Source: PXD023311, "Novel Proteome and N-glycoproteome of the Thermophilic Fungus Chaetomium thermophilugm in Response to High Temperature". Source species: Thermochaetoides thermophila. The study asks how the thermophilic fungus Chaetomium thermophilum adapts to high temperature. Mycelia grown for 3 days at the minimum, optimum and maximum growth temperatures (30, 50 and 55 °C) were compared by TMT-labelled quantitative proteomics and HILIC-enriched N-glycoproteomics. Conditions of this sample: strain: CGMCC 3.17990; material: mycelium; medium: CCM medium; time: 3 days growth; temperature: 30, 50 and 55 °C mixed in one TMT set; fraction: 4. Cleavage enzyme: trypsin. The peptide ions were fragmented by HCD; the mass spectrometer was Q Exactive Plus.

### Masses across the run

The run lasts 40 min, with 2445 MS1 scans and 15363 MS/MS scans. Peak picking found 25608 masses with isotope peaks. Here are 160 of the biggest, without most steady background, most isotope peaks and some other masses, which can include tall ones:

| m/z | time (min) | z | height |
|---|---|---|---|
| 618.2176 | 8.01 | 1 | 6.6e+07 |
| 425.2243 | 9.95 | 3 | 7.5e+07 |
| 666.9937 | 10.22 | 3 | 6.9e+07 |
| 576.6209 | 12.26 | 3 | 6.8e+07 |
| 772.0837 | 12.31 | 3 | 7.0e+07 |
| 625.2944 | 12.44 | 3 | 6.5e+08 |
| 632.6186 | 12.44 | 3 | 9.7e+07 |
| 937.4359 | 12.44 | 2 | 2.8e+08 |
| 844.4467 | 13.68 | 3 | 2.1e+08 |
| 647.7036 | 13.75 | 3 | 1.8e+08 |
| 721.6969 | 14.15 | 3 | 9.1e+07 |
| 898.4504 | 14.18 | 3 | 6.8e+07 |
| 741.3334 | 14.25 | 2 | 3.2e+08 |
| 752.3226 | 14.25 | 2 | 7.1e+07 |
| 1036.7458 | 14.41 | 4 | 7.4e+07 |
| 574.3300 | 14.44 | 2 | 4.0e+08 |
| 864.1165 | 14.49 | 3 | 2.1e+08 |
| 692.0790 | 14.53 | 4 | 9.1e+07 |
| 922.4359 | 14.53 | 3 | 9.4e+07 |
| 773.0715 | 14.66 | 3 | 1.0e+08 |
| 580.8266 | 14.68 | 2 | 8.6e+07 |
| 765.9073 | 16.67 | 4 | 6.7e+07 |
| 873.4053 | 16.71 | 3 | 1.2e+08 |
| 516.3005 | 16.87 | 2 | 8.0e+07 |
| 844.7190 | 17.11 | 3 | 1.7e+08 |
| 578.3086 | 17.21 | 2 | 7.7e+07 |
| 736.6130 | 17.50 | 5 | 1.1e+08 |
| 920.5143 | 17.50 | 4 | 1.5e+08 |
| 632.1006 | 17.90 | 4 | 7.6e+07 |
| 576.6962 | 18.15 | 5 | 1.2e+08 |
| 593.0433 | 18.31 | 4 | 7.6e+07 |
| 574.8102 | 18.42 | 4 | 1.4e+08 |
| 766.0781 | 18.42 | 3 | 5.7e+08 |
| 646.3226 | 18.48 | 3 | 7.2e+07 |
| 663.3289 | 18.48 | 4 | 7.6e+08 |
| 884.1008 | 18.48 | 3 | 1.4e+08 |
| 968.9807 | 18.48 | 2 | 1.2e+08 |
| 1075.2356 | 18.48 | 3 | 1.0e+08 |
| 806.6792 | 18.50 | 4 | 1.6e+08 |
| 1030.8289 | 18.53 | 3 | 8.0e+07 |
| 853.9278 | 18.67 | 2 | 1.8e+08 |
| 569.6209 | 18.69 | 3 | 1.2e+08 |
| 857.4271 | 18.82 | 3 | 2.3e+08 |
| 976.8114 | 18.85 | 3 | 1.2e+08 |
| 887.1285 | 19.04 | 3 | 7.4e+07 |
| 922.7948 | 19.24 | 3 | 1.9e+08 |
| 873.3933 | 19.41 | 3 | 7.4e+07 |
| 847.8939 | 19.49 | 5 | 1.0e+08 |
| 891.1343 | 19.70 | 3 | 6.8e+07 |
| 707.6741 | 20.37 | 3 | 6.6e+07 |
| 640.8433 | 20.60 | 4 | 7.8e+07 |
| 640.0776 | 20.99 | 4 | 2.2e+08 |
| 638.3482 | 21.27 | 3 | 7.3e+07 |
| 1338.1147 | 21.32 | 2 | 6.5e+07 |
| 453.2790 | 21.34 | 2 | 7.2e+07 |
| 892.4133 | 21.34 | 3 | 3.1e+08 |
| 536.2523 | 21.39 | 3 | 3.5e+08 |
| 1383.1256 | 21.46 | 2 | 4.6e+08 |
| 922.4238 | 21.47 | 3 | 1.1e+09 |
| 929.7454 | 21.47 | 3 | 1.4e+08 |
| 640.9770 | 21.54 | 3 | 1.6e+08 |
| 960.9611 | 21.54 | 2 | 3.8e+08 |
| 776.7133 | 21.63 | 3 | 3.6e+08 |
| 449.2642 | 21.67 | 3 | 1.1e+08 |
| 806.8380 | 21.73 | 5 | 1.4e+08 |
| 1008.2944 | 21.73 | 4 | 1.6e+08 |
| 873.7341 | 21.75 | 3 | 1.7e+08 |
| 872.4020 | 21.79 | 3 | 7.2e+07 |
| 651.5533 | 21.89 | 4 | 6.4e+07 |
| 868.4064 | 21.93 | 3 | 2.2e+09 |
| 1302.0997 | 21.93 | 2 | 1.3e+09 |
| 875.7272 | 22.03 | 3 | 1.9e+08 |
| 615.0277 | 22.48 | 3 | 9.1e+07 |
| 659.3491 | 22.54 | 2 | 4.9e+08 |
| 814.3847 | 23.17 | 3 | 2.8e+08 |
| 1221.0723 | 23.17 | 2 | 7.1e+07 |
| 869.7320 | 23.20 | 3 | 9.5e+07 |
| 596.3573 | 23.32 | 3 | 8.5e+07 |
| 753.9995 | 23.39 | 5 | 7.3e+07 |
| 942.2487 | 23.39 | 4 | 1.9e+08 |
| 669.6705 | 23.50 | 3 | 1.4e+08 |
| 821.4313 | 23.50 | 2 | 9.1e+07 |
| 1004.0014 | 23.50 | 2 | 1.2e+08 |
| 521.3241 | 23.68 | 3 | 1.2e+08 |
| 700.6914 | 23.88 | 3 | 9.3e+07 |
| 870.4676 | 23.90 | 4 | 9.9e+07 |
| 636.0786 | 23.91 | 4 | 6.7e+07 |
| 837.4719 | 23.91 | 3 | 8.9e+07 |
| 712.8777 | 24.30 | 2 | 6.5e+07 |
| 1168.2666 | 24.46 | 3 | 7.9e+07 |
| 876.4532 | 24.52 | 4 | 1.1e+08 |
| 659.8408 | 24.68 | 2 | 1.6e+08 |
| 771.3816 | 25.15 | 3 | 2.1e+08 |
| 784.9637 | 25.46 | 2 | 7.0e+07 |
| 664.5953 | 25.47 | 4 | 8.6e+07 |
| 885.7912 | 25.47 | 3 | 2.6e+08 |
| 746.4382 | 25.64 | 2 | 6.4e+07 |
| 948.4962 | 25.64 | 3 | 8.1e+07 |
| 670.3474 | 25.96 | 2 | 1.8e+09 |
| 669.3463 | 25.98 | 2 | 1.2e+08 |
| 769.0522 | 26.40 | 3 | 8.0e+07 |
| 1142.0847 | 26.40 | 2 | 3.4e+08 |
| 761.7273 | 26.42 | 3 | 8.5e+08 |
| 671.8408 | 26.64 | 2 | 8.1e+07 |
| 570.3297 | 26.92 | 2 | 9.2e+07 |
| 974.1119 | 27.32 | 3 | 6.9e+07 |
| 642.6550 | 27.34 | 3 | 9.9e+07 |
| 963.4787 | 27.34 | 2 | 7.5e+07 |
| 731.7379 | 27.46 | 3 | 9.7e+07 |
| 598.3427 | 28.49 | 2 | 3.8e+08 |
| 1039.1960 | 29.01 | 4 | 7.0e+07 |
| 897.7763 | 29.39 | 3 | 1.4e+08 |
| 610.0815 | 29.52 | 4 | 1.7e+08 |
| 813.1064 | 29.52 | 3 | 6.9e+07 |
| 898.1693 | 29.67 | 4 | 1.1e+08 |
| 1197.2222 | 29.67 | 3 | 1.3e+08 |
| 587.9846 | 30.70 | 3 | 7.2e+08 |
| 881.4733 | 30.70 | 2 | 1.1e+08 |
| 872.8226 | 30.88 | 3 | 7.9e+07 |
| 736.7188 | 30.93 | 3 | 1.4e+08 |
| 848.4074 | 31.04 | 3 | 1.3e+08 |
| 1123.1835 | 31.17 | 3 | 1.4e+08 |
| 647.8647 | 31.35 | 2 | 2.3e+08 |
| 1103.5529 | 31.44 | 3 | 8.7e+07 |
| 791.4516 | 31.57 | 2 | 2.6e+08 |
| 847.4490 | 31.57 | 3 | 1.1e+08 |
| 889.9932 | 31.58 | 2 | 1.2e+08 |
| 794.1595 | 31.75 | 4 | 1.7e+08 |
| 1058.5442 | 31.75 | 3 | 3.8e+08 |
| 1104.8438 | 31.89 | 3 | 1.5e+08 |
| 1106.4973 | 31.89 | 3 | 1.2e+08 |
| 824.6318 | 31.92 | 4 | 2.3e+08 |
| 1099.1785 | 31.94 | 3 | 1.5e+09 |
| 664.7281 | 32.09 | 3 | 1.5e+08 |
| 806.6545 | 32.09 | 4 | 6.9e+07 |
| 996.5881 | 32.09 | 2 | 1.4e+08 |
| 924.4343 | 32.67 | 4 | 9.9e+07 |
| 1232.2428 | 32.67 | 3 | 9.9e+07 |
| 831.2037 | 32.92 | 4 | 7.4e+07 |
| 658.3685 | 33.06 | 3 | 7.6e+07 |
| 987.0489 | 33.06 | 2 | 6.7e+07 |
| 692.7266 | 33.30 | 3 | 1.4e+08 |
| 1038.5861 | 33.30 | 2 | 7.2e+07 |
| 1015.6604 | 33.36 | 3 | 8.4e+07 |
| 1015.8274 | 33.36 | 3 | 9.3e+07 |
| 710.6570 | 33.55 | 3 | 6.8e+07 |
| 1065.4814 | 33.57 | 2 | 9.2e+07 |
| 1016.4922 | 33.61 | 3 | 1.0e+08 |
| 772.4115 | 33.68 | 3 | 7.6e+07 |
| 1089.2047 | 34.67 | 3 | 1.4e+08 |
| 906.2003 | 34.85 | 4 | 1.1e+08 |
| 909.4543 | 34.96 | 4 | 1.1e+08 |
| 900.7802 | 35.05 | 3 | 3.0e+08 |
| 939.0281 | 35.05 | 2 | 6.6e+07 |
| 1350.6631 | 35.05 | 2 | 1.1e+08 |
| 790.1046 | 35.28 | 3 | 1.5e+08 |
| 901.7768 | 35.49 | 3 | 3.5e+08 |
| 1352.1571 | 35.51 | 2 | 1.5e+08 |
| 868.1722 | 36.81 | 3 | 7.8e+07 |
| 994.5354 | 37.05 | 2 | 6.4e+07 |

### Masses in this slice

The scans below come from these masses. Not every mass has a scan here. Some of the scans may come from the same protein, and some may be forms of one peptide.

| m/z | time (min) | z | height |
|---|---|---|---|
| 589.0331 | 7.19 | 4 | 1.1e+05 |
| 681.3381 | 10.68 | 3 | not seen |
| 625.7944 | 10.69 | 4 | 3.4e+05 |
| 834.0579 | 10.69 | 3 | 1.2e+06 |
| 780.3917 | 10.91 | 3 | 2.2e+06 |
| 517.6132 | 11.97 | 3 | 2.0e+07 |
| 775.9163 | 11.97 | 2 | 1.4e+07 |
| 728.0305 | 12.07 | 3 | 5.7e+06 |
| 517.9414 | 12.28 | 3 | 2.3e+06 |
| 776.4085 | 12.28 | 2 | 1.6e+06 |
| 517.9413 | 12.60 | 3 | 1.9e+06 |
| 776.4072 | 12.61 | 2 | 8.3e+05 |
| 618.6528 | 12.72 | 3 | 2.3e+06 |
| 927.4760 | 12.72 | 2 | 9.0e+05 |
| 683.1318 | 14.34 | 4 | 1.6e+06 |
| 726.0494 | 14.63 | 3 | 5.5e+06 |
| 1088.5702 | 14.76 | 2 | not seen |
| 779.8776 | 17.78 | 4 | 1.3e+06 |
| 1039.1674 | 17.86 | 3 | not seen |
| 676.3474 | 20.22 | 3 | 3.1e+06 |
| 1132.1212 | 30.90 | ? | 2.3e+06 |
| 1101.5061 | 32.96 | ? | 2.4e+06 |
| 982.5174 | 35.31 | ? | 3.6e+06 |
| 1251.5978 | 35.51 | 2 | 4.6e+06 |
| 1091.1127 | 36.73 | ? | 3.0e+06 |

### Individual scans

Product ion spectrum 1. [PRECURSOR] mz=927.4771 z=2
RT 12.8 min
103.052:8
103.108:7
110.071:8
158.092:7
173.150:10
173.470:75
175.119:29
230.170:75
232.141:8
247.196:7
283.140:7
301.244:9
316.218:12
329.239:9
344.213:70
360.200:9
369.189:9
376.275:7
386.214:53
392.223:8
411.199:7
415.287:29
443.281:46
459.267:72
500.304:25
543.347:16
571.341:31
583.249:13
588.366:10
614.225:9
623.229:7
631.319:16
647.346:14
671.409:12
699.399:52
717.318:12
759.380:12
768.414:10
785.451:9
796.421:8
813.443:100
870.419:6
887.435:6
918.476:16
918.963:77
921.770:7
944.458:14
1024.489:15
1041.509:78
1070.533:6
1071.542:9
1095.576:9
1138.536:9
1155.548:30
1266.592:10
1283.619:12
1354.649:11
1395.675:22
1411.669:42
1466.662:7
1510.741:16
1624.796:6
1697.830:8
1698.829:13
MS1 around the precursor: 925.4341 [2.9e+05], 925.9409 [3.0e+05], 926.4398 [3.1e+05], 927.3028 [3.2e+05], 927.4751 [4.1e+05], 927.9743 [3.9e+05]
Assigned peaks:
ion	m/z
y1	175.119
y2	232.141
y3	360.200
y4	459.267
y6	631.319
y7	759.380
y8	887.435
y9	944.458
y10	1041.509
y11	1155.548
y12	1283.619
y13	1354.649
y14	1411.669
y15	1510.741
b1	344.213
b2	443.281
b3	500.304
b4	571.341
b5	699.399
b6	813.443
b9	1095.576
b12	1395.675
y1-NH3	158.092
y10-NH3	1024.489
y11-NH3	1138.536
y12-NH3	1266.592
b6-NH3	796.421
a1	316.218
a2	415.287
a4	543.347
a5	671.409
a6	785.451
p-H2O++	918.476
p-NH3++	918.963
internal PGQ	283.140
internal AQNP	411.199
internal PGQQGD	583.249
tag ion	230.170
Likeliest peptide: [TMT6plex]-NVGAQNPGQQGDVQGR (confidence 99%)

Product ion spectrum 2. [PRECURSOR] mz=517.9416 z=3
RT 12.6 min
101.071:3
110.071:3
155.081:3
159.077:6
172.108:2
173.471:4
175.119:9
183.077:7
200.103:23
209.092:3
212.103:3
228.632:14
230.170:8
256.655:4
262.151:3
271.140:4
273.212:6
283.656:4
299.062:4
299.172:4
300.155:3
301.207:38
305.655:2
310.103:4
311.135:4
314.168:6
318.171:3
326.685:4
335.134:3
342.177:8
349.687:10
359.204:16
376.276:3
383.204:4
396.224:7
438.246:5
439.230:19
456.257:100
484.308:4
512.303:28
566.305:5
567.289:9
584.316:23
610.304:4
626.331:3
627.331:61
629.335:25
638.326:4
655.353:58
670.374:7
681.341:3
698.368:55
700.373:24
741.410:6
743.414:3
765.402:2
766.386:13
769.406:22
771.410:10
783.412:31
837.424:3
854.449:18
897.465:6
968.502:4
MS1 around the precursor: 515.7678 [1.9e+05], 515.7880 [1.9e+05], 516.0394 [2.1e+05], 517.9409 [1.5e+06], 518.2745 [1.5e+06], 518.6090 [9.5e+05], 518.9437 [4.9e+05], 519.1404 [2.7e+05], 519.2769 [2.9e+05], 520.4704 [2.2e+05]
Assigned peaks:
ion	m/z
y1	175.119
y2	262.151
y3	359.204
y4	456.257
y4++	228.632
y5	584.316
y6	655.353
y7	783.412
y8	854.449
b1	301.207
b3	512.303
b4	627.331
b5	698.368
b6	769.406
b7	897.465
b8	968.502
y3-NH3	342.177
y4-H2O	438.246
y4-NH3	439.230
y5-H2O	566.305
y5-NH3	567.289
y5-H2O++	283.656
y6-NH3	638.326
y7-H2O	765.402
y7-NH3	766.386
y7-H2O++	383.204
y8-NH3	837.424
b4-NH3	610.304
b5-NH3	681.341
a1	273.212
a3	484.308
a5	670.374
a6	741.410
internal AQ-CO	172.108
internal AQ	200.103
internal PN	212.103
internal AAQ	271.140
imm Q	101.071
tag ion	230.170
Likeliest peptide: [TMT6plex]-APNN[Deamidated]AAQAQPPSR (confidence 98%)

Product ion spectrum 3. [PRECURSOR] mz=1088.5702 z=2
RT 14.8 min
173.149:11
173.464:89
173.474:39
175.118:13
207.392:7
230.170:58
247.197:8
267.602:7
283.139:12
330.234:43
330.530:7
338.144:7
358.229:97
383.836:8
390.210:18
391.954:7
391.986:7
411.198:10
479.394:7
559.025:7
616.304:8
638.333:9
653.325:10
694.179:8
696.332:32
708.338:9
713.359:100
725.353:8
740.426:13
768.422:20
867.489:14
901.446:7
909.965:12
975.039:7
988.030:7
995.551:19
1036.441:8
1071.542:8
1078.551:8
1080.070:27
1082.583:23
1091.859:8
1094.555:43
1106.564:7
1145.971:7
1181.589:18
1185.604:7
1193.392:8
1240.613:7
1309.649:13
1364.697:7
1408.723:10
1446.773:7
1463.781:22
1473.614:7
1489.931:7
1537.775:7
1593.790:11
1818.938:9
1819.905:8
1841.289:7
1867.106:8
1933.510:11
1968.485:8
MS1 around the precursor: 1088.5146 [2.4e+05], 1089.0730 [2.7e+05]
Assigned peaks:
ion	m/z
y1	175.118
y3	390.210
y5	616.304
y6	713.359
y10	1094.555
y11	1181.589
y12	1309.649
y13	1408.723
y15	1593.790
y17++	909.965
b1	358.229
b5	768.422
b6	867.489
b7	995.551
b8	1082.583
b11	1364.697
b12	1463.781
y6-NH3	696.332
y17-NH3++	901.446
b12-NH3	1446.773
a1	330.234
a5	740.426
p-NH3++	1080.070
internal PQG	283.139
internal PQGQ	411.198
tag ion	230.170
Likeliest peptide: [TMT6plex]-QPQGQVQSPGQVPPESQR (confidence 99%)

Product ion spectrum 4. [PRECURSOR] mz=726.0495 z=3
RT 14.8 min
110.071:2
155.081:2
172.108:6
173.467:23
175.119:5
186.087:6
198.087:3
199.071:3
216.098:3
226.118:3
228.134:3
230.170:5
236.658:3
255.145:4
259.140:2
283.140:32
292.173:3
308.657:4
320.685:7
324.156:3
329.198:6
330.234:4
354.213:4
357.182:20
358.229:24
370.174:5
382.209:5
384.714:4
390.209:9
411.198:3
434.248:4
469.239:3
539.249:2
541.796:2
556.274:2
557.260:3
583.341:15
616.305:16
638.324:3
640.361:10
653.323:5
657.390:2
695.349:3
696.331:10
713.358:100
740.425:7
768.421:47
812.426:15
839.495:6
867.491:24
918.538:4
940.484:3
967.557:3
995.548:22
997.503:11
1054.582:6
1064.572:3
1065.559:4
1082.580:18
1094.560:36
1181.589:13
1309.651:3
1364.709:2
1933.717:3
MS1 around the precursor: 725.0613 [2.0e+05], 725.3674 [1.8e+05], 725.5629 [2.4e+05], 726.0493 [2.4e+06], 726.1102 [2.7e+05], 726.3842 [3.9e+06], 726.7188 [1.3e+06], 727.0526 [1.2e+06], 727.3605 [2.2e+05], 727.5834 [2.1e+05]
Same neutral mass as scan 3, at another charge and at about the same time. The peaks in common include scan 3's b11, y1, y3, y5, y6, y10, y11 and y12.
Assigned peaks:
ion	m/z
y1	175.119
y3	390.209
y5	616.305
y5++	308.657
y6	713.358
y6++	357.182
y7	812.426
y8	940.484
y9	997.503
y10	1094.560
y11	1181.589
y12	1309.651
b1	358.229
b3	583.341
b4	640.361
b5	768.421
b6	867.491
b7	995.548
b8	1082.580
b11	1364.709
y6-H2O	695.349
y6-NH3	696.331
b8-H2O	1064.572
b8-NH3	1065.559
a1	330.234
a5	740.425
a6	839.495
a7	967.557
a8	1054.582
internal PG	155.081
internal QG	186.087
internal QS-H2O	198.087
internal QS	216.098
internal PQ	226.118
internal QV	228.134
internal PQG	283.140
internal PPE	324.156
internal QSPG	370.174
internal PGQV	382.209
internal PQGQ	411.198
internal PPESQ	539.249
internal PQGQVQ	638.324
tag ion	230.170
Likeliest peptide: [TMT6plex]-QPQGQVQSPGQVPPESQR (confidence 99%)

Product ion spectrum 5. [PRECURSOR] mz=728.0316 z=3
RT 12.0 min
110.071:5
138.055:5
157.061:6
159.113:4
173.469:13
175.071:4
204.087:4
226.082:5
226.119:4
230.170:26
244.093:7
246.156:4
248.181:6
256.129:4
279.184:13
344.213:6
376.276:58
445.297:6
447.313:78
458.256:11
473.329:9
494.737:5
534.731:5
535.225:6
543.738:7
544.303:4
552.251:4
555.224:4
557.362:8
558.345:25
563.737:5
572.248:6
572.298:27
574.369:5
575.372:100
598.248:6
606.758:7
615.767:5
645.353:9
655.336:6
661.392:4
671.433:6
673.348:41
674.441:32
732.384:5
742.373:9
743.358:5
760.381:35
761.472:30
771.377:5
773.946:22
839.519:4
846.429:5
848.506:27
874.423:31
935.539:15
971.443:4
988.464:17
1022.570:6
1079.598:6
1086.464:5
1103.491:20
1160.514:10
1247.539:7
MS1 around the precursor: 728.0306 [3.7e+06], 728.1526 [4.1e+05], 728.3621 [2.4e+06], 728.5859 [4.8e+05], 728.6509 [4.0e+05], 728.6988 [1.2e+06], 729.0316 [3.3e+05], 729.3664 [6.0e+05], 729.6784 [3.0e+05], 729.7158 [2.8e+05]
Assigned peaks:
ion	m/z
y1	376.276
y2	447.313
y3	575.372
y4	674.441
y5	761.472
y6	848.506
y7	935.539
y8	1022.570
y9	1079.598
b1	344.213
b2	458.256
b3	572.298
b4	673.348
b5	760.381
b6	874.423
b7	988.464
b8	1103.491
b9	1160.514
b10	1247.539
y3-H2O	557.362
y3-NH3	558.345
b4-H2O	655.336
b5-H2O	742.373
b5-NH3	743.358
b7-NH3	971.443
b8-NH3	1086.464
a3	544.303
a4	645.353
a5	732.384
a6	846.429
internal SS-H2O	157.061
internal SS	175.071
tag ion	230.170
Likeliest peptide: [TMT6plex]-NNNTSNNN[Deamidated]GSSSSVQAK[TMT6plex] (confidence 99%)

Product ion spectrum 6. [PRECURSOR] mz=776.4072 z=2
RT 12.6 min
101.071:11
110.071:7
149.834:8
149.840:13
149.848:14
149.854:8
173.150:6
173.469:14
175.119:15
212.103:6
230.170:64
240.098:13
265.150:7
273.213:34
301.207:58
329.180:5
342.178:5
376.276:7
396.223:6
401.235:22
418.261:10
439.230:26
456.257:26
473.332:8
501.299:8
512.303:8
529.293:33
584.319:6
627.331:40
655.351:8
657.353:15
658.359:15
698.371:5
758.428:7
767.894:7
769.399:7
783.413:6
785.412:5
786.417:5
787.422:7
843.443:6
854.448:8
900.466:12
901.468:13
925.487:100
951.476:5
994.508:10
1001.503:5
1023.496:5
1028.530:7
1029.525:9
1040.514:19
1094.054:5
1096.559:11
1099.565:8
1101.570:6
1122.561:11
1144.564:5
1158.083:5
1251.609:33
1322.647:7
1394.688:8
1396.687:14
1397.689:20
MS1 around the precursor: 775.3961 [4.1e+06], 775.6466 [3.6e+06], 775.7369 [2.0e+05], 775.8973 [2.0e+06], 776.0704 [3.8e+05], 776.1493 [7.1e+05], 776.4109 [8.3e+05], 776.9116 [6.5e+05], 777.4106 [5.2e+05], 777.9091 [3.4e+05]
Same neutral mass as scan 2, at another charge and at about the same time. Recurring here: that scan's b5, b6, y1, y4, y5, y6, y7 and y8.
Assigned peaks:
ion	m/z
y1	175.119
y4	456.257
y5	584.319
y6	655.351
y7	783.413
y8	854.448
y9	925.487
y10	1040.514
y12	1251.609
b1	301.207
b3	512.303
b4	627.331
b5	698.371
b6	769.399
b9	1096.559
y3-NH3	342.178
y4-NH3	439.230
y10-NH3	1023.496
b8-NH3	951.476
a1	273.213
p-NH3++	767.894
internal PN	212.103
imm Q	101.071
tag ion	230.170
Likeliest peptide: [TMT6plex]-APNN[Deamidated]AAQAQPPSR (confidence 99%)

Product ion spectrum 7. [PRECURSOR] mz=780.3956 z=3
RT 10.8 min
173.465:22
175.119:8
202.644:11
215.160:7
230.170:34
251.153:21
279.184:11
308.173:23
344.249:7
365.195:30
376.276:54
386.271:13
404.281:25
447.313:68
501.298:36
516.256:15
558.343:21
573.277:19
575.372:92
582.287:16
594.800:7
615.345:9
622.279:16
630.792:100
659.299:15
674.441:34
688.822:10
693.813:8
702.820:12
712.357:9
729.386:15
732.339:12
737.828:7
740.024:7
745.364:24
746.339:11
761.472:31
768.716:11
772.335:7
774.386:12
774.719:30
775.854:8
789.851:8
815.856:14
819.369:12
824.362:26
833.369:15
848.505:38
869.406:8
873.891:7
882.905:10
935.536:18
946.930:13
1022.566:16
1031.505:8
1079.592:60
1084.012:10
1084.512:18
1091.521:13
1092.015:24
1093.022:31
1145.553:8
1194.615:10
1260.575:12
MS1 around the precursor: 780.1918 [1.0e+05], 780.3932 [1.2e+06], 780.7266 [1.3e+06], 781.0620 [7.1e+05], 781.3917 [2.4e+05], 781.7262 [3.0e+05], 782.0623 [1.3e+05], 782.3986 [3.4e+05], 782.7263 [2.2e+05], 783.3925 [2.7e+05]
Against scan 5, this peptide measures about 157.09 Da heavier. Recurring here: scan 5's y2, y3, y4, y5, y6, y7, y8 and y9. Shifted by that mass: scan 5's b1 to 501.298 (b2 here), b2 to 615.345 (b3 here), b3 to 729.386 (b4 here), b6 to 1031.505 (b7 here), b7 to 1145.553 (b8 here).
Assigned peaks:
ion	m/z
y1	376.276
y2	447.313
y3	575.372
y4	674.441
y5	761.472
y6	848.505
y7	935.536
y8	1022.566
y9	1079.592
y10	1194.615
b1	386.271
b2	501.298
b2++	251.153
b3	615.345
b3++	308.173
b4	729.386
b4++	365.195
b7	1031.505
b7++	516.256
b8	1145.553
b8++	573.277
b9	1260.575
b9++	630.792
b10++	659.299
b11++	702.820
b12++	746.339
b13++	789.851
b14++	833.369
b15++	882.905
b16++	946.930
y3-NH3	558.343
b4-NH3	712.357
b9-NH3++	622.279
b11-H2O++	693.813
b12-NH3++	737.828
b14-H2O++	824.362
b15-H2O++	873.891
p-H2O+++	774.386
p-NH3+++	774.719
tag ion	230.170
Likeliest peptide: [TMT6plex]-RN[Deamidated]NNTSNNN[Deamidated]GSSSSVQAK[TMT6plex] (confidence 90%); [TMT6plex]-RNN[Deamidated]NTSNNN[Deamidated]GSSSSVQAK[TMT6plex] (confidence 5%)
The peaks do not settle the modification site.

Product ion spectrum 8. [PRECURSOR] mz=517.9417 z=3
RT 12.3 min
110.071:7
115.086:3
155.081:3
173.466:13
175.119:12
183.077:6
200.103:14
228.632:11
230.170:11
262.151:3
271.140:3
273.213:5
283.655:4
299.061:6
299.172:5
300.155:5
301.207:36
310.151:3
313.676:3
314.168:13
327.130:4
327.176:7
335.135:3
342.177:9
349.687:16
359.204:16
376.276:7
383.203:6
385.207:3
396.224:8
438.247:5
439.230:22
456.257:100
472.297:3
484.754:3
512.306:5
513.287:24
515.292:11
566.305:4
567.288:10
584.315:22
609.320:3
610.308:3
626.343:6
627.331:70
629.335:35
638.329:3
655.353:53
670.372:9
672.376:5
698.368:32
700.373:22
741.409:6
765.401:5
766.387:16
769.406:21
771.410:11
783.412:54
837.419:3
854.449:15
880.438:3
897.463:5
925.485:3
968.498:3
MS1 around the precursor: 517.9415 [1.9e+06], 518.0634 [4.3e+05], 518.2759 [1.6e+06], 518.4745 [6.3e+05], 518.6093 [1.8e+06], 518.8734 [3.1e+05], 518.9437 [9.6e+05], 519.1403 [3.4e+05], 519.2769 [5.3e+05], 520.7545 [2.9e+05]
The same precursor as scan 2 and at about the same time. A modification may sit on another residue here, which would move the fragments between the two sites. Shared peaks include that scan's y2, y3, y4, y4++, y5, y6, y7 and y8.
Assigned peaks:
ion	m/z
y1	175.119
y2	262.151
y3	359.204
y4	456.257
y4++	228.632
y5	584.315
y6	655.353
y7	783.412
y8	854.449
y9	925.485
b1	301.207
b3	513.287
b4	627.331
b5	698.368
b6	769.406
b7	897.463
b8	968.498
y3-NH3	342.177
y4-H2O	438.247
y4-NH3	439.230
y5-H2O	566.305
y5-NH3	567.288
y5-H2O++	283.655
y6-NH3	638.329
y7-H2O	765.401
y7-NH3	766.387
y7-H2O++	383.203
y8-NH3	837.419
b4-H2O	609.320
b4-NH3	610.308
b7-NH3	880.438
a1	273.213
a5	670.372
a6	741.409
internal AQ	200.103
internal AAQ	271.140
internal PN[Deamidated]N	327.130
tag ion	230.170
Likeliest peptide: [TMT6plex]-APN[Deamidated]NAAQAQPPSR (confidence 65%); [TMT6plex]-APNN[Deamidated]AAQAQPPSR (confidence 30%)
The peaks do not settle the modification site.

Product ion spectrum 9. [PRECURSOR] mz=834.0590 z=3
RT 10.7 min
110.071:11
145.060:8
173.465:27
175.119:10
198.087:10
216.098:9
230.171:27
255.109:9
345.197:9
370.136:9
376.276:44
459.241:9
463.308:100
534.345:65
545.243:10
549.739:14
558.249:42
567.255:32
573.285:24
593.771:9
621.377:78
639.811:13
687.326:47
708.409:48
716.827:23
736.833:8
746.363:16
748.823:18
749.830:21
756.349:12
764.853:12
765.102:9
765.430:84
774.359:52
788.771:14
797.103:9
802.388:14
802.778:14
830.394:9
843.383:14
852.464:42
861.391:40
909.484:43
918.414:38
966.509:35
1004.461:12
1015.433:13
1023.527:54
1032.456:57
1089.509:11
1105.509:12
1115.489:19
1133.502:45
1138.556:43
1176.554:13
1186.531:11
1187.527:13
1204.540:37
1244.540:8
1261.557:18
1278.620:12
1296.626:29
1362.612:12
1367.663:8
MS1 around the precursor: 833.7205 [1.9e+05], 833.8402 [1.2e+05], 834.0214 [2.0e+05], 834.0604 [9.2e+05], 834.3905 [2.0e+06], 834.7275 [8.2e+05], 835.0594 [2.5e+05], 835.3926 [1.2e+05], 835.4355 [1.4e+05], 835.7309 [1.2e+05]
Assigned peaks:
ion	m/z
y1	376.276
y2	463.308
y3	534.345
y4	621.377
y5	708.409
y6	765.430
y7	852.464
y8	909.484
y9	966.509
y10	1023.527
y11	1138.556
y13	1296.626
y14	1367.663
b1	345.197
b2	459.241
b3	573.285
b4	687.326
b5	774.359
b6	861.391
b7	918.414
b8	1032.456
b9	1133.502
b10	1204.540
b11	1261.557
b12	1362.612
y13-H2O	1278.620
y13-H2O++	639.811
b5-H2O	756.349
b6-H2O	843.383
b8-NH3	1015.433
b9-H2O	1115.489
b10-H2O	1186.531
b11-NH3	1244.540
a5	746.363
a8	1004.461
a9	1105.509
internal SG	145.060
internal NT-H2O	198.087
internal NT	216.098
tag ion	230.171
b10-H2O isotope	1187.527
Likeliest peptide: [TMT6plex]-DNNNSSGNTAGTN[Deamidated]GGGSGSSASK[TMT6plex] (confidence 98%)

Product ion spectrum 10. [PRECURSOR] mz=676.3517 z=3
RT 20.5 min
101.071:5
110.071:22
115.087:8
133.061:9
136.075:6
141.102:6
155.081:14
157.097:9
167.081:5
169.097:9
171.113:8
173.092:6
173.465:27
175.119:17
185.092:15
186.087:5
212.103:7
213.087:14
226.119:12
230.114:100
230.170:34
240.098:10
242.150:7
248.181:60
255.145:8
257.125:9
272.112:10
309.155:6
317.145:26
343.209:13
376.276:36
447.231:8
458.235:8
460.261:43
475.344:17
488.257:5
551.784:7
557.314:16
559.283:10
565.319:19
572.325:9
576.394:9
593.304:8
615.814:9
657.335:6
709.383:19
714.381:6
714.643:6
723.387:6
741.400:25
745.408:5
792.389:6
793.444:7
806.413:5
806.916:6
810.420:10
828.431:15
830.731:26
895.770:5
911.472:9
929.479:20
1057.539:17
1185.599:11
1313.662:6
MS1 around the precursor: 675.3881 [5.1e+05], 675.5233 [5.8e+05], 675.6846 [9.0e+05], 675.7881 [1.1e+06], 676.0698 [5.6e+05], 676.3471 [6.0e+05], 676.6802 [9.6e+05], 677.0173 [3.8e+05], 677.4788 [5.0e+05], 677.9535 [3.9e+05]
Assigned peaks:
ion	m/z
y1	133.061
y2	230.114
y3	317.145
y7	714.381
b2	460.261
b3	557.314
b5	741.400
b6	828.431
b7	929.479
b8	1057.539
b9	1185.599
b10	1313.662
y2-H2O	212.103
y2-NH3	213.087
b5-H2O	723.387
b6-H2O	810.420
b7-H2O	911.472
imm Q	101.071
tag ion	230.170
Likeliest peptide: [TMT6plex]-TEPPSSTQQQLQGVSPN (confidence 99%)

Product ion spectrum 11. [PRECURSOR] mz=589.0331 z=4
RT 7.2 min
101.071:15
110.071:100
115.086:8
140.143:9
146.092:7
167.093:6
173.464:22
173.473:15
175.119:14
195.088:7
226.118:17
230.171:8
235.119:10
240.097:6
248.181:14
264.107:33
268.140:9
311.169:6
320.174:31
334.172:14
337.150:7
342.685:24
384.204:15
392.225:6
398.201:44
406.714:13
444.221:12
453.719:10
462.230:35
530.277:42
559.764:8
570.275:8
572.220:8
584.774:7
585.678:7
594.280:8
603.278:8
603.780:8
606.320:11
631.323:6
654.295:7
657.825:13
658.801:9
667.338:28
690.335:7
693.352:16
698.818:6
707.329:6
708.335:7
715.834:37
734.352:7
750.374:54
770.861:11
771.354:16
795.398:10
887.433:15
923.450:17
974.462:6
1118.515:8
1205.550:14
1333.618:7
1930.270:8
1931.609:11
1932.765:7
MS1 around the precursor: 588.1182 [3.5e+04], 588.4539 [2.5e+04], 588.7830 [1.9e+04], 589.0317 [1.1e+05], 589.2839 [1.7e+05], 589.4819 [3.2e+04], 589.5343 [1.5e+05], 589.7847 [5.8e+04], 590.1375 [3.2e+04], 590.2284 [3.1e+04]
Assigned peaks:
ion	m/z
y1	175.119
y6	606.320
y7	693.352
y8	750.374
y9	887.433
y9++	444.221
y10	974.462
y12	1118.515
y12++	559.764
y13	1205.550
y13++	603.278
y14	1333.618
y15++	715.834
b3	530.277
b4	667.338
b4++	334.172
b5	795.398
b5++	398.201
b6	923.450
b6++	462.230
b11++	690.335
y14-NH3++	658.801
y16-H2O++	770.861
y16-NH3++	771.354
b6-NH3++	453.719
p-NH3++++	584.774
internal HG-CO	167.093
internal HG	195.088
internal QP	226.118
imm Q	101.071
imm H	110.071
tag ion	230.171
y13++ isotope	603.780
Likeliest peptide: [TMT6plex]-GQDHQQPQSGSSHGSSSGVTR (confidence 99%)

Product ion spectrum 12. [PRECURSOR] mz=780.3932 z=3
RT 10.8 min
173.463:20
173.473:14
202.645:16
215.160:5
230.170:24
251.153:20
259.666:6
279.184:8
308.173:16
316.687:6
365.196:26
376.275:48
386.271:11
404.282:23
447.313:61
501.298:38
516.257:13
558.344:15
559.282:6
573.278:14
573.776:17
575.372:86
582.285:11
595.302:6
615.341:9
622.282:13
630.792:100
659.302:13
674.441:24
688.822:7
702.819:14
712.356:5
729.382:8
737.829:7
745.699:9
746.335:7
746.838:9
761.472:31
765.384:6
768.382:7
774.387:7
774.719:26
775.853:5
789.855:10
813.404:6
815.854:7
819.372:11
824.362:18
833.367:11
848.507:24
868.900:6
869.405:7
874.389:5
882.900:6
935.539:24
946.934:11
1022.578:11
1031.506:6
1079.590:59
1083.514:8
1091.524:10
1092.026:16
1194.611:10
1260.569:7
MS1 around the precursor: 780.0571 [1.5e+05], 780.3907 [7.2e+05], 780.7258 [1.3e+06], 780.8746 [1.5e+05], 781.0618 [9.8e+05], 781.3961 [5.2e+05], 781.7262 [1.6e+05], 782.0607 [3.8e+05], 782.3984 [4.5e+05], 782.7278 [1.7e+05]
Same precursor as scan 7 and at about the same time. Recurring here: that scan's y3, y4, y5, y6, y7, y8, y9 and y10.
Assigned peaks:
ion	m/z
y1	376.275
y2	447.313
y3	575.372
y4	674.441
y5	761.472
y6	848.507
y7	935.539
y8	1022.578
y9	1079.590
y10	1194.611
b1	386.271
b2	501.298
b2++	251.153
b3	615.341
b3++	308.173
b4	729.382
b4++	365.196
b7	1031.506
b7++	516.257
b8++	573.278
b9	1260.569
b9++	630.792
b10++	659.302
b11++	702.819
b12++	746.335
b13++	789.855
b14++	833.367
b15++	882.900
b16++	946.934
y3-NH3	558.344
b4-NH3	712.356
b5-NH3	813.404
b9-NH3++	622.282
b12-NH3++	737.829
b14-H2O++	824.362
b15-NH3++	874.389
p-H2O+++	774.387
p-NH3+++	774.719
tag ion	230.170
b8++ isotope	573.776
b12++ isotope	746.838
Likeliest peptide: [TMT6plex]-RN[Deamidated]NNTSNNN[Deamidated]GSSSSVQAK[TMT6plex] (confidence 90%); [TMT6plex]-RNN[Deamidated]NTSNNN[Deamidated]GSSSSVQAK[TMT6plex] (confidence 5%)
The peaks do not settle the modification site.

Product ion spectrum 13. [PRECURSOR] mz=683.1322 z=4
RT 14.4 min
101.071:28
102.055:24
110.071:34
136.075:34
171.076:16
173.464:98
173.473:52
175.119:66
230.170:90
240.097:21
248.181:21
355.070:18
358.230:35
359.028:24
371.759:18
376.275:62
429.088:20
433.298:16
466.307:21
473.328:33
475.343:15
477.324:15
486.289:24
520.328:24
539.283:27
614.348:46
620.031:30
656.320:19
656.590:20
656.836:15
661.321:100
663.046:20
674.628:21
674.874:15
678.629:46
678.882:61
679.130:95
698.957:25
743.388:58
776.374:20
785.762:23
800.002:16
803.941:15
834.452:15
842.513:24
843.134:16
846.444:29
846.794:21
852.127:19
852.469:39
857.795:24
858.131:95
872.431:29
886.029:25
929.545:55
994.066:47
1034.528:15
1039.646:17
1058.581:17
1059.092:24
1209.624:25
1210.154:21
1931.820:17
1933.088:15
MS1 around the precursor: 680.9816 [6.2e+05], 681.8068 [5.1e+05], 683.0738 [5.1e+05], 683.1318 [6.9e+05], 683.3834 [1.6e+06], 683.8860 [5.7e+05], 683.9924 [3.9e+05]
Assigned peaks:
ion	m/z
y1	175.119
y4++	371.759
y7	1039.646
y7++	520.328
y8++	698.957
y8+++	466.307
y11++	842.513
y12++	886.029
y13++	929.545
y13+++	620.031
y14++	994.066
y14+++	663.046
y15++	1058.581
b1	358.230
b2	486.289
b3	614.348
b4	743.388
b5	872.431
b17+++	852.469
p-H2O++++	678.629
p-NH3++++	678.882
imm Q	101.071
imm E	102.055
tag ion	230.170
p-NH3++++ isotope	679.130
y15++ isotope	1059.092
Likeliest peptide: [TMT6plex]-QQQEESSSAEK[TMT6plex]PAEK[TMT6plex]PIR (confidence 99%)

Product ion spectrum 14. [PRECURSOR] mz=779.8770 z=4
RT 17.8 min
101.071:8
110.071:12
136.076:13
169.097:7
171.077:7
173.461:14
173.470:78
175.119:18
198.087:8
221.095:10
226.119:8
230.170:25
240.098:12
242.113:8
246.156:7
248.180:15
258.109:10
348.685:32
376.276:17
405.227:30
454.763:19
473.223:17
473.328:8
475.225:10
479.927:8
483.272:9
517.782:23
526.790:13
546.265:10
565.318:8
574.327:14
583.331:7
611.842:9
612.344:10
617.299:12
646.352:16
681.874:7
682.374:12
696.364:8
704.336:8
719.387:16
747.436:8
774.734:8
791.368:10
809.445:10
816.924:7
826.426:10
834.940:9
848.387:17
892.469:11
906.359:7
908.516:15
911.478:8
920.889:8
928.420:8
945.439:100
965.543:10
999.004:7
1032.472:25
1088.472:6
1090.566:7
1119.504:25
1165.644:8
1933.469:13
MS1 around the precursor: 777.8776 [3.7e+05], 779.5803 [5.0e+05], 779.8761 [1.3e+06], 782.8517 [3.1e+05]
Assigned peaks:
ion	m/z
y1	175.119
y5	475.225
y6	546.265
y7	617.299
y8	704.336
y9	791.368
y10	848.387
y11	945.439
y11++	473.223
y12	1032.472
y13	1119.504
b4	696.364
b4++	348.685
b5	809.445
b5++	405.227
b6	908.516
b6++	454.763
b7	965.543
b7++	483.272
b8++	526.790
b9	1165.644
b9++	583.331
b10++	611.842
b13++	719.387
b16++	834.940
b19++	999.004
y11-NH3	928.420
b8-H2O++	517.782
b9-H2O++	574.327
b11-H2O++	646.352
b12-H2O++	681.874
b16-NH3++	826.426
internal EQ-H2O	240.098
internal SPG	242.113
internal EQ	258.109
imm Q	101.071
imm H	110.071
tag ion	230.170
b10++ isotope	612.344
b12-H2O++ isotope	682.374
Likeliest peptide: [TMT6plex]-SQHNLVGSIGSAGSSGAEQSSPGSSAAGGGER isolated at M+1 (confidence 98%)

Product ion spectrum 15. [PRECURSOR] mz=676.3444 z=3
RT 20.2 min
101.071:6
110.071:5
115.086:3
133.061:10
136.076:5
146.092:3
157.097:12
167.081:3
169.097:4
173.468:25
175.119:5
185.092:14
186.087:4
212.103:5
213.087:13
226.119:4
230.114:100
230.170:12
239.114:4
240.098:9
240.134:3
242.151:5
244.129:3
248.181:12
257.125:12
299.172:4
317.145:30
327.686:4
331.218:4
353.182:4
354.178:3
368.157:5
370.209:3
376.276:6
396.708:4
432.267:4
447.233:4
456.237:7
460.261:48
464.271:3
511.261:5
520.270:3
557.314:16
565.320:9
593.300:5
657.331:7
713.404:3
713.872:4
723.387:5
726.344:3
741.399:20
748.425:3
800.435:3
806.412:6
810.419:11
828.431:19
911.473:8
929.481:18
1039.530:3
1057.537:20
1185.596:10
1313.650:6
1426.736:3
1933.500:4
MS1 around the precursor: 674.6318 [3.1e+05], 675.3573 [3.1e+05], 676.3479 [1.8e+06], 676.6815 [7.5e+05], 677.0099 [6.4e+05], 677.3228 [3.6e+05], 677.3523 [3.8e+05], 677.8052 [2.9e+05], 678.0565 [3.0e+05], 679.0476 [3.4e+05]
The same precursor as scan 10 and at about the same time. Shared peaks include that scan's b6, b7, b8, b9, b10, y1, y2 and y3.
Assigned peaks:
ion	m/z
y1	133.061
y2	230.114
y3	317.145
b1	331.218
b2	460.261
b3	557.314
b5	741.399
b6	828.431
b7	929.481
b8	1057.537
b9	1185.596
b10	1313.650
b11	1426.736
y2-H2O	212.103
y2-NH3	213.087
b5-H2O	723.387
b6-H2O	810.419
b7-H2O	911.473
b8-H2O	1039.530
a2	432.267
a5	713.404
a6	800.435
internal GV	157.097
internal PS-H2O	167.081
internal PS	185.092
internal QG	186.087
internal GVS-H2O	226.119
internal QL	242.151
internal GVS	244.129
internal QQ	257.125
internal LQG	299.172
internal QQL	370.209
imm Q	101.071
tag ion	230.170
Likeliest peptide: [TMT6plex]-TEPPSSTQQQLQGVSPN (confidence 99%)

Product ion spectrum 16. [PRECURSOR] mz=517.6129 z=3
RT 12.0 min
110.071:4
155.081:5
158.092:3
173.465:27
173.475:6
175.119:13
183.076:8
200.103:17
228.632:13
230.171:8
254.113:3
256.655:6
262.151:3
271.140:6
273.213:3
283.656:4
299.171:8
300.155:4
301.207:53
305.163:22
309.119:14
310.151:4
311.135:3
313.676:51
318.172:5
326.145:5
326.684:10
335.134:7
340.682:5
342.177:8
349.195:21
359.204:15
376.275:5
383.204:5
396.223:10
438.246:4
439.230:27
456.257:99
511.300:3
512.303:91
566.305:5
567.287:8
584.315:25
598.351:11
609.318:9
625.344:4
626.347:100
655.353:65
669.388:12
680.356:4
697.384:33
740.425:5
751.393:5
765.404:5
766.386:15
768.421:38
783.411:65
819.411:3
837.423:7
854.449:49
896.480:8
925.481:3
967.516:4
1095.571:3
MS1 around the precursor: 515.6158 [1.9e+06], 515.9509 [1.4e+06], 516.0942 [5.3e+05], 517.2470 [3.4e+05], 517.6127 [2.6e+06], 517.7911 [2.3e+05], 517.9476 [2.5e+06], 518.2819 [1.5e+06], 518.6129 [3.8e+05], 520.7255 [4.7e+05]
Against scan 6, the neutral mass is about 0.98 Da lighter. Recurring here: that scan's b3, y1, y4, y5, y6, y7, y8 and y9. Shifted by that mass: scan 6's b4 to 626.347, b5 to 697.384, b6 to 768.421, b9 to 1095.571.
Assigned peaks:
ion	m/z
y1	175.119
y2	262.151
y3	359.204
y4	456.257
y4++	228.632
y5	584.315
y6	655.353
y7	783.411
y8	854.449
y9	925.481
b1	301.207
b3	512.303
b4	626.347
b5	697.384
b6	768.421
b7	896.480
b8	967.516
b9	1095.571
y1-NH3	158.092
y3-NH3	342.177
y4-H2O	438.246
y4-NH3	439.230
y5-H2O	566.305
y5-NH3	567.287
y5-H2O++	283.656
y7-H2O	765.404
y7-NH3	766.386
y7-H2O++	383.204
y8-NH3	837.423
b4-NH3	609.318
b5-NH3	680.356
b6-NH3	751.393
a1	273.213
a4	598.351
a5	669.388
a6	740.425
internal AQ	200.103
internal AAQ	271.140
internal PNN	326.145
tag ion	230.171
Likeliest peptide: [TMT6plex]-APNNAAQAQPPSR (confidence 99%)

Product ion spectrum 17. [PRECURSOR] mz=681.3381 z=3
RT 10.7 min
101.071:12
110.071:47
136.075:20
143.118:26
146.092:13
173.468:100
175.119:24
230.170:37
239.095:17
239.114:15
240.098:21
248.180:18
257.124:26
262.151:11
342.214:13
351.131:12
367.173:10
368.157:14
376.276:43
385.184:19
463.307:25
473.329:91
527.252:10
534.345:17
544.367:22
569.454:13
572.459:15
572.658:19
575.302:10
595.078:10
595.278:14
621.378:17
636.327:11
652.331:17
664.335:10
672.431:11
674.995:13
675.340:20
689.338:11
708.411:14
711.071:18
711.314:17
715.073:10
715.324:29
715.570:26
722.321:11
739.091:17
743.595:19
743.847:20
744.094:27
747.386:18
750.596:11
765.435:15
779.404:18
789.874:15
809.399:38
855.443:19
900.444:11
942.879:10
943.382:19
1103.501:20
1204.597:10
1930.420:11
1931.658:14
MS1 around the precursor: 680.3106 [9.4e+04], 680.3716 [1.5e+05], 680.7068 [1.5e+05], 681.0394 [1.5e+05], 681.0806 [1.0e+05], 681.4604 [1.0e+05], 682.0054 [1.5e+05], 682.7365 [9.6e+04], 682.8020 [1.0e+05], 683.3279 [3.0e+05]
Against scan 9, this peptide measures about 458.16 Da lighter. Shared peaks include that scan's y1, y2, y3, y4, y5 and y6.
Assigned peaks:
ion	m/z
y1	376.276
y2	463.307
y3	534.345
y4	621.378
y5	708.411
y6	765.435
b4	575.302
b6	747.386
p-H2O+++	675.340
tag ion	230.170
Likeliest peptide: [TMT6plex]-SSGNTAGTNGGGSGSSASK[TMT6plex] (confidence 90%)

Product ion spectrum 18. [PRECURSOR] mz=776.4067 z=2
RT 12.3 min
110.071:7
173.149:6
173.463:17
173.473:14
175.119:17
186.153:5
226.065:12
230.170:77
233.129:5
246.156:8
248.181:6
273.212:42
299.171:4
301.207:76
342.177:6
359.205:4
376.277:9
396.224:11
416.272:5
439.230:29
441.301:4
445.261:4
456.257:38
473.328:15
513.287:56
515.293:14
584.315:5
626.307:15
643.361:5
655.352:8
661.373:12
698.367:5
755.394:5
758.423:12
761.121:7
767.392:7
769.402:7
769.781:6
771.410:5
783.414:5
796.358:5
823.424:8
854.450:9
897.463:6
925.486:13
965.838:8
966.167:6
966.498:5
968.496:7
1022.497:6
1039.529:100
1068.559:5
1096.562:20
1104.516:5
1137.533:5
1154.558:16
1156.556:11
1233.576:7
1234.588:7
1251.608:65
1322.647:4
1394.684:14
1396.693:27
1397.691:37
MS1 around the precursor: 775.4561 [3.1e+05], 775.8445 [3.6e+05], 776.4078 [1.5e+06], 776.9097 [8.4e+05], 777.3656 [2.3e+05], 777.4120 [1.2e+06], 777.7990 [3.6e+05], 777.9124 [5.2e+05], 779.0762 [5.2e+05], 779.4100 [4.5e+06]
The same precursor as scan 6 and at about the same time. A modification may sit on another residue here, which would move the fragments between the two sites. Shared peaks include scan 6's y1, y4, y5, y6, y7, y8, y9 and y12.
Assigned peaks:
ion	m/z
y1	175.119
y3	359.205
y4	456.257
y5	584.315
y6	655.352
y7	783.414
y8	854.450
y9	925.486
y10	1039.529
y11	1154.558
y12	1251.608
y12++	626.307
b1	301.207
b3	513.287
b5	698.367
b6	769.402
b7	897.463
b8	968.496
b9	1096.562
y3-NH3	342.177
y4-NH3	439.230
y10-NH3	1022.497
y11-NH3	1137.533
y12-NH3	1234.588
a1	273.212
a9	1068.559
tag ion	230.170
Likeliest peptide: [TMT6plex]-APN[Deamidated]NAAQAQPPSR (confidence 99%)

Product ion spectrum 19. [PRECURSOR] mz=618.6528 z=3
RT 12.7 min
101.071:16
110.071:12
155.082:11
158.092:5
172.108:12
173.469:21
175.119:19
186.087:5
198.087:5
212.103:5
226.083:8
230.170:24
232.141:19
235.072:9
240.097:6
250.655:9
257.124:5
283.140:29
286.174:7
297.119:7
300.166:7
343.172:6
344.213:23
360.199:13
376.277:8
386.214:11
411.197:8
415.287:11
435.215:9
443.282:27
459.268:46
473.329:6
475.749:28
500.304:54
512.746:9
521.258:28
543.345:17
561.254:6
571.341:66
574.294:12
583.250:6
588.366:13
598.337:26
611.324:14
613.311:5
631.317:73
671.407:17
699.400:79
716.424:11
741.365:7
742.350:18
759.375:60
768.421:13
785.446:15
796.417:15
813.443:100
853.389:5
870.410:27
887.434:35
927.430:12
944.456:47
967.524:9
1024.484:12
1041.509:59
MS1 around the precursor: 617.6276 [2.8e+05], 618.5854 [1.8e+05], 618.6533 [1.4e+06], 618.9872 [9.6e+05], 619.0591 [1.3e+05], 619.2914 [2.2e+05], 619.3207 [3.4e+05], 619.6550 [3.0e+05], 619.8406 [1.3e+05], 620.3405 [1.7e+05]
Same neutral mass as scan 1, in a different charge state and at about the same time. The peaks in common include scan 1's y2, y3, y4, y6, y7, y8, y9 and y10.
Assigned peaks:
ion	m/z
y1	175.119
y2	232.141
y3	360.199
y4	459.268
y5	574.294
y6	631.317
y7	759.375
y8	887.434
y9	944.456
y10	1041.509
y10++	521.258
b1	344.213
b2	443.282
b3	500.304
b4	571.341
b5	699.400
b6	813.443
b8	967.524
y1-NH3	158.092
y3-NH3	343.172
y6-H2O	613.311
y7-H2O	741.365
y7-NH3	742.350
y8-NH3	870.410
y8-H2O++	435.215
y9-NH3	927.430
y10-NH3	1024.484
y10-NH3++	512.746
b6-NH3	796.417
a2	415.287
a4	543.345
a5	671.407
a6	785.446
internal PG	155.082
internal GQ	186.087
internal NP	212.103
internal QQ	257.124
internal PGQ	283.140
internal AQNP	411.197
internal PGQQGD	583.250
imm Q	101.071
tag ion	230.170
Likeliest peptide: [TMT6plex]-NVGAQNPGQQGDVQGR (confidence 99%)

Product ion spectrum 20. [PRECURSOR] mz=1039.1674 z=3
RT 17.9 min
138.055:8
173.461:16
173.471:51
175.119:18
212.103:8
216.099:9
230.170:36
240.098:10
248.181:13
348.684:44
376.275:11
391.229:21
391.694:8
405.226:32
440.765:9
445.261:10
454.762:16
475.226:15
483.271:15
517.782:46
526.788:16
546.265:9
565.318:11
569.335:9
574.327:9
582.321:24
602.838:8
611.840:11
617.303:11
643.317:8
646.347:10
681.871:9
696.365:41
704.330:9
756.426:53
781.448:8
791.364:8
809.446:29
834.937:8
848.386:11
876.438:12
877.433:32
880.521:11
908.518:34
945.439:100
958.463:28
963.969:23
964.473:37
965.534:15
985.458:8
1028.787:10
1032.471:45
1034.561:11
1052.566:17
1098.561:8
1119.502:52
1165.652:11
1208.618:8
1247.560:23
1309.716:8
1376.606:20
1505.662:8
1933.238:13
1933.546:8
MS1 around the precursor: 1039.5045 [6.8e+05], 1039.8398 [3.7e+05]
Assigned peaks:
ion	m/z
y1	175.119
y5	475.226
y6	546.265
y7	617.303
y8	704.330
y9	791.364
y10	848.386
y11	945.439
y12	1032.471
y13	1119.502
y14	1247.560
y15	1376.606
b2	445.261
b3	582.321
b4	696.365
b4++	348.684
b5	809.446
b5++	405.226
b6	908.518
b6++	454.762
b7	965.534
b7++	483.271
b8	1052.566
b8++	526.788
b9	1165.652
b10++	611.840
b11	1309.716
b8-H2O	1034.561
b8-H2O++	517.782
b9-H2O++	574.327
b10-H2O++	602.838
b11-H2O++	646.347
b12-H2O++	681.871
a5	781.448
a6	880.521
internal QS	216.099
tag ion	230.170
Likeliest peptide: [TMT6plex]-SQHNLVGSIGSAGSSGAEQSSPGSSAAGGGER (confidence 99%)

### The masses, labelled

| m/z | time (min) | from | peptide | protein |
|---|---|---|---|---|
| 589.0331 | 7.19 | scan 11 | [TMT6plex]-GQDHQQPQSGSSHGSSSGVTR | EFM4 |
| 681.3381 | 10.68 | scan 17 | [TMT6plex]-SSGNTAGTNGGGSGSSASK[TMT6plex] | EFM4 |
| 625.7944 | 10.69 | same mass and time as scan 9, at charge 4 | [TMT6plex]-DNNNSSGNTAGTN[Deamidated]GGGSGSSASK[TMT6plex] | EFM4 |
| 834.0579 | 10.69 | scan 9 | [TMT6plex]-DNNNSSGNTAGTN[Deamidated]GGGSGSSASK[TMT6plex] | EFM4 |
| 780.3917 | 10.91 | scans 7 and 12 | [TMT6plex]-RN[Deamidated]NNTSNNN[Deamidated]GSSSSVQAK[TMT6plex] (site uncertain) | EFM4 |
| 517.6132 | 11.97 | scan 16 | [TMT6plex]-APNNAAQAQPPSR | non-specific serine/threonine protein kinase (G0S4S4) |
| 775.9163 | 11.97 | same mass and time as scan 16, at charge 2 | [TMT6plex]-APNNAAQAQPPSR | non-specific serine/threonine protein kinase (G0S4S4) |
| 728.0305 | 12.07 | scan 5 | [TMT6plex]-NNNTSNNN[Deamidated]GSSSSVQAK[TMT6plex] | EFM4 |
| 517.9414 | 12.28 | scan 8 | [TMT6plex]-APN[Deamidated]NAAQAQPPSR (site uncertain) | non-specific serine/threonine protein kinase (G0S4S4) |
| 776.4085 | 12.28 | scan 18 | [TMT6plex]-APN[Deamidated]NAAQAQPPSR | non-specific serine/threonine protein kinase (G0S4S4) |
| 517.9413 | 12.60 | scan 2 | [TMT6plex]-APNN[Deamidated]AAQAQPPSR | non-specific serine/threonine protein kinase (G0S4S4) |
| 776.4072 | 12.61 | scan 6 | [TMT6plex]-APNN[Deamidated]AAQAQPPSR | non-specific serine/threonine protein kinase (G0S4S4) |
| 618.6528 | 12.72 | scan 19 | [TMT6plex]-NVGAQNPGQQGDVQGR | EFM4 |
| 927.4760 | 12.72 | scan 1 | [TMT6plex]-NVGAQNPGQQGDVQGR | EFM4 |
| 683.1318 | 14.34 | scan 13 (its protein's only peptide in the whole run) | [TMT6plex]-QQQEESSSAEK[TMT6plex]PAEK[TMT6plex]PIR | Oxidoreductase-like domain-containing protein (G0S982) (rests on one peptide) |
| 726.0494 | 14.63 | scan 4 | [TMT6plex]-QPQGQVQSPGQVPPESQR | EFM4 |
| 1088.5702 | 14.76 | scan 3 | [TMT6plex]-QPQGQVQSPGQVPPESQR | EFM4 |
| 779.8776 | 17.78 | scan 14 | [TMT6plex]-SQHNLVGSIGSAGSSGAEQSSPGSSAAGGGER isolated at M+1 | EFM4 |
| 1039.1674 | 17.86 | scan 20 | [TMT6plex]-SQHNLVGSIGSAGSSGAEQSSPGSSAAGGGER | EFM4 |
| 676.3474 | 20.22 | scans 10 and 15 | [TMT6plex]-TEPPSSTQQQLQGVSPN | non-specific serine/threonine protein kinase (G0S4S4) |
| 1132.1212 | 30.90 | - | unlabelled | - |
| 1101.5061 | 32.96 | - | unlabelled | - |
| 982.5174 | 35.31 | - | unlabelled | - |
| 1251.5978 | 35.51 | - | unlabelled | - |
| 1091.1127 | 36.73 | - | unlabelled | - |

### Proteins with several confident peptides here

- Scans 1, 3, 4, 5, 7, 9, 11, 12, 14, 17, 19 and 20: 8 peptides of Protein-lysine N-methyltransferase EFM4 (EFM4, G0S6J0, Chaetomium thermophilum). These scans cover residues 14-45, 282-302, 408-425, 581-596, 911-933 and 943-960 of its 1237 residues.
- Scans 2, 6, 8, 10, 15, 16 and 18: 2 peptides of non-specific serine/threonine protein kinase (CTHT_0023350, G0S4S4, Chaetomium thermophilum). These scans cover residues 311-327 and 475-487 of its 842 residues.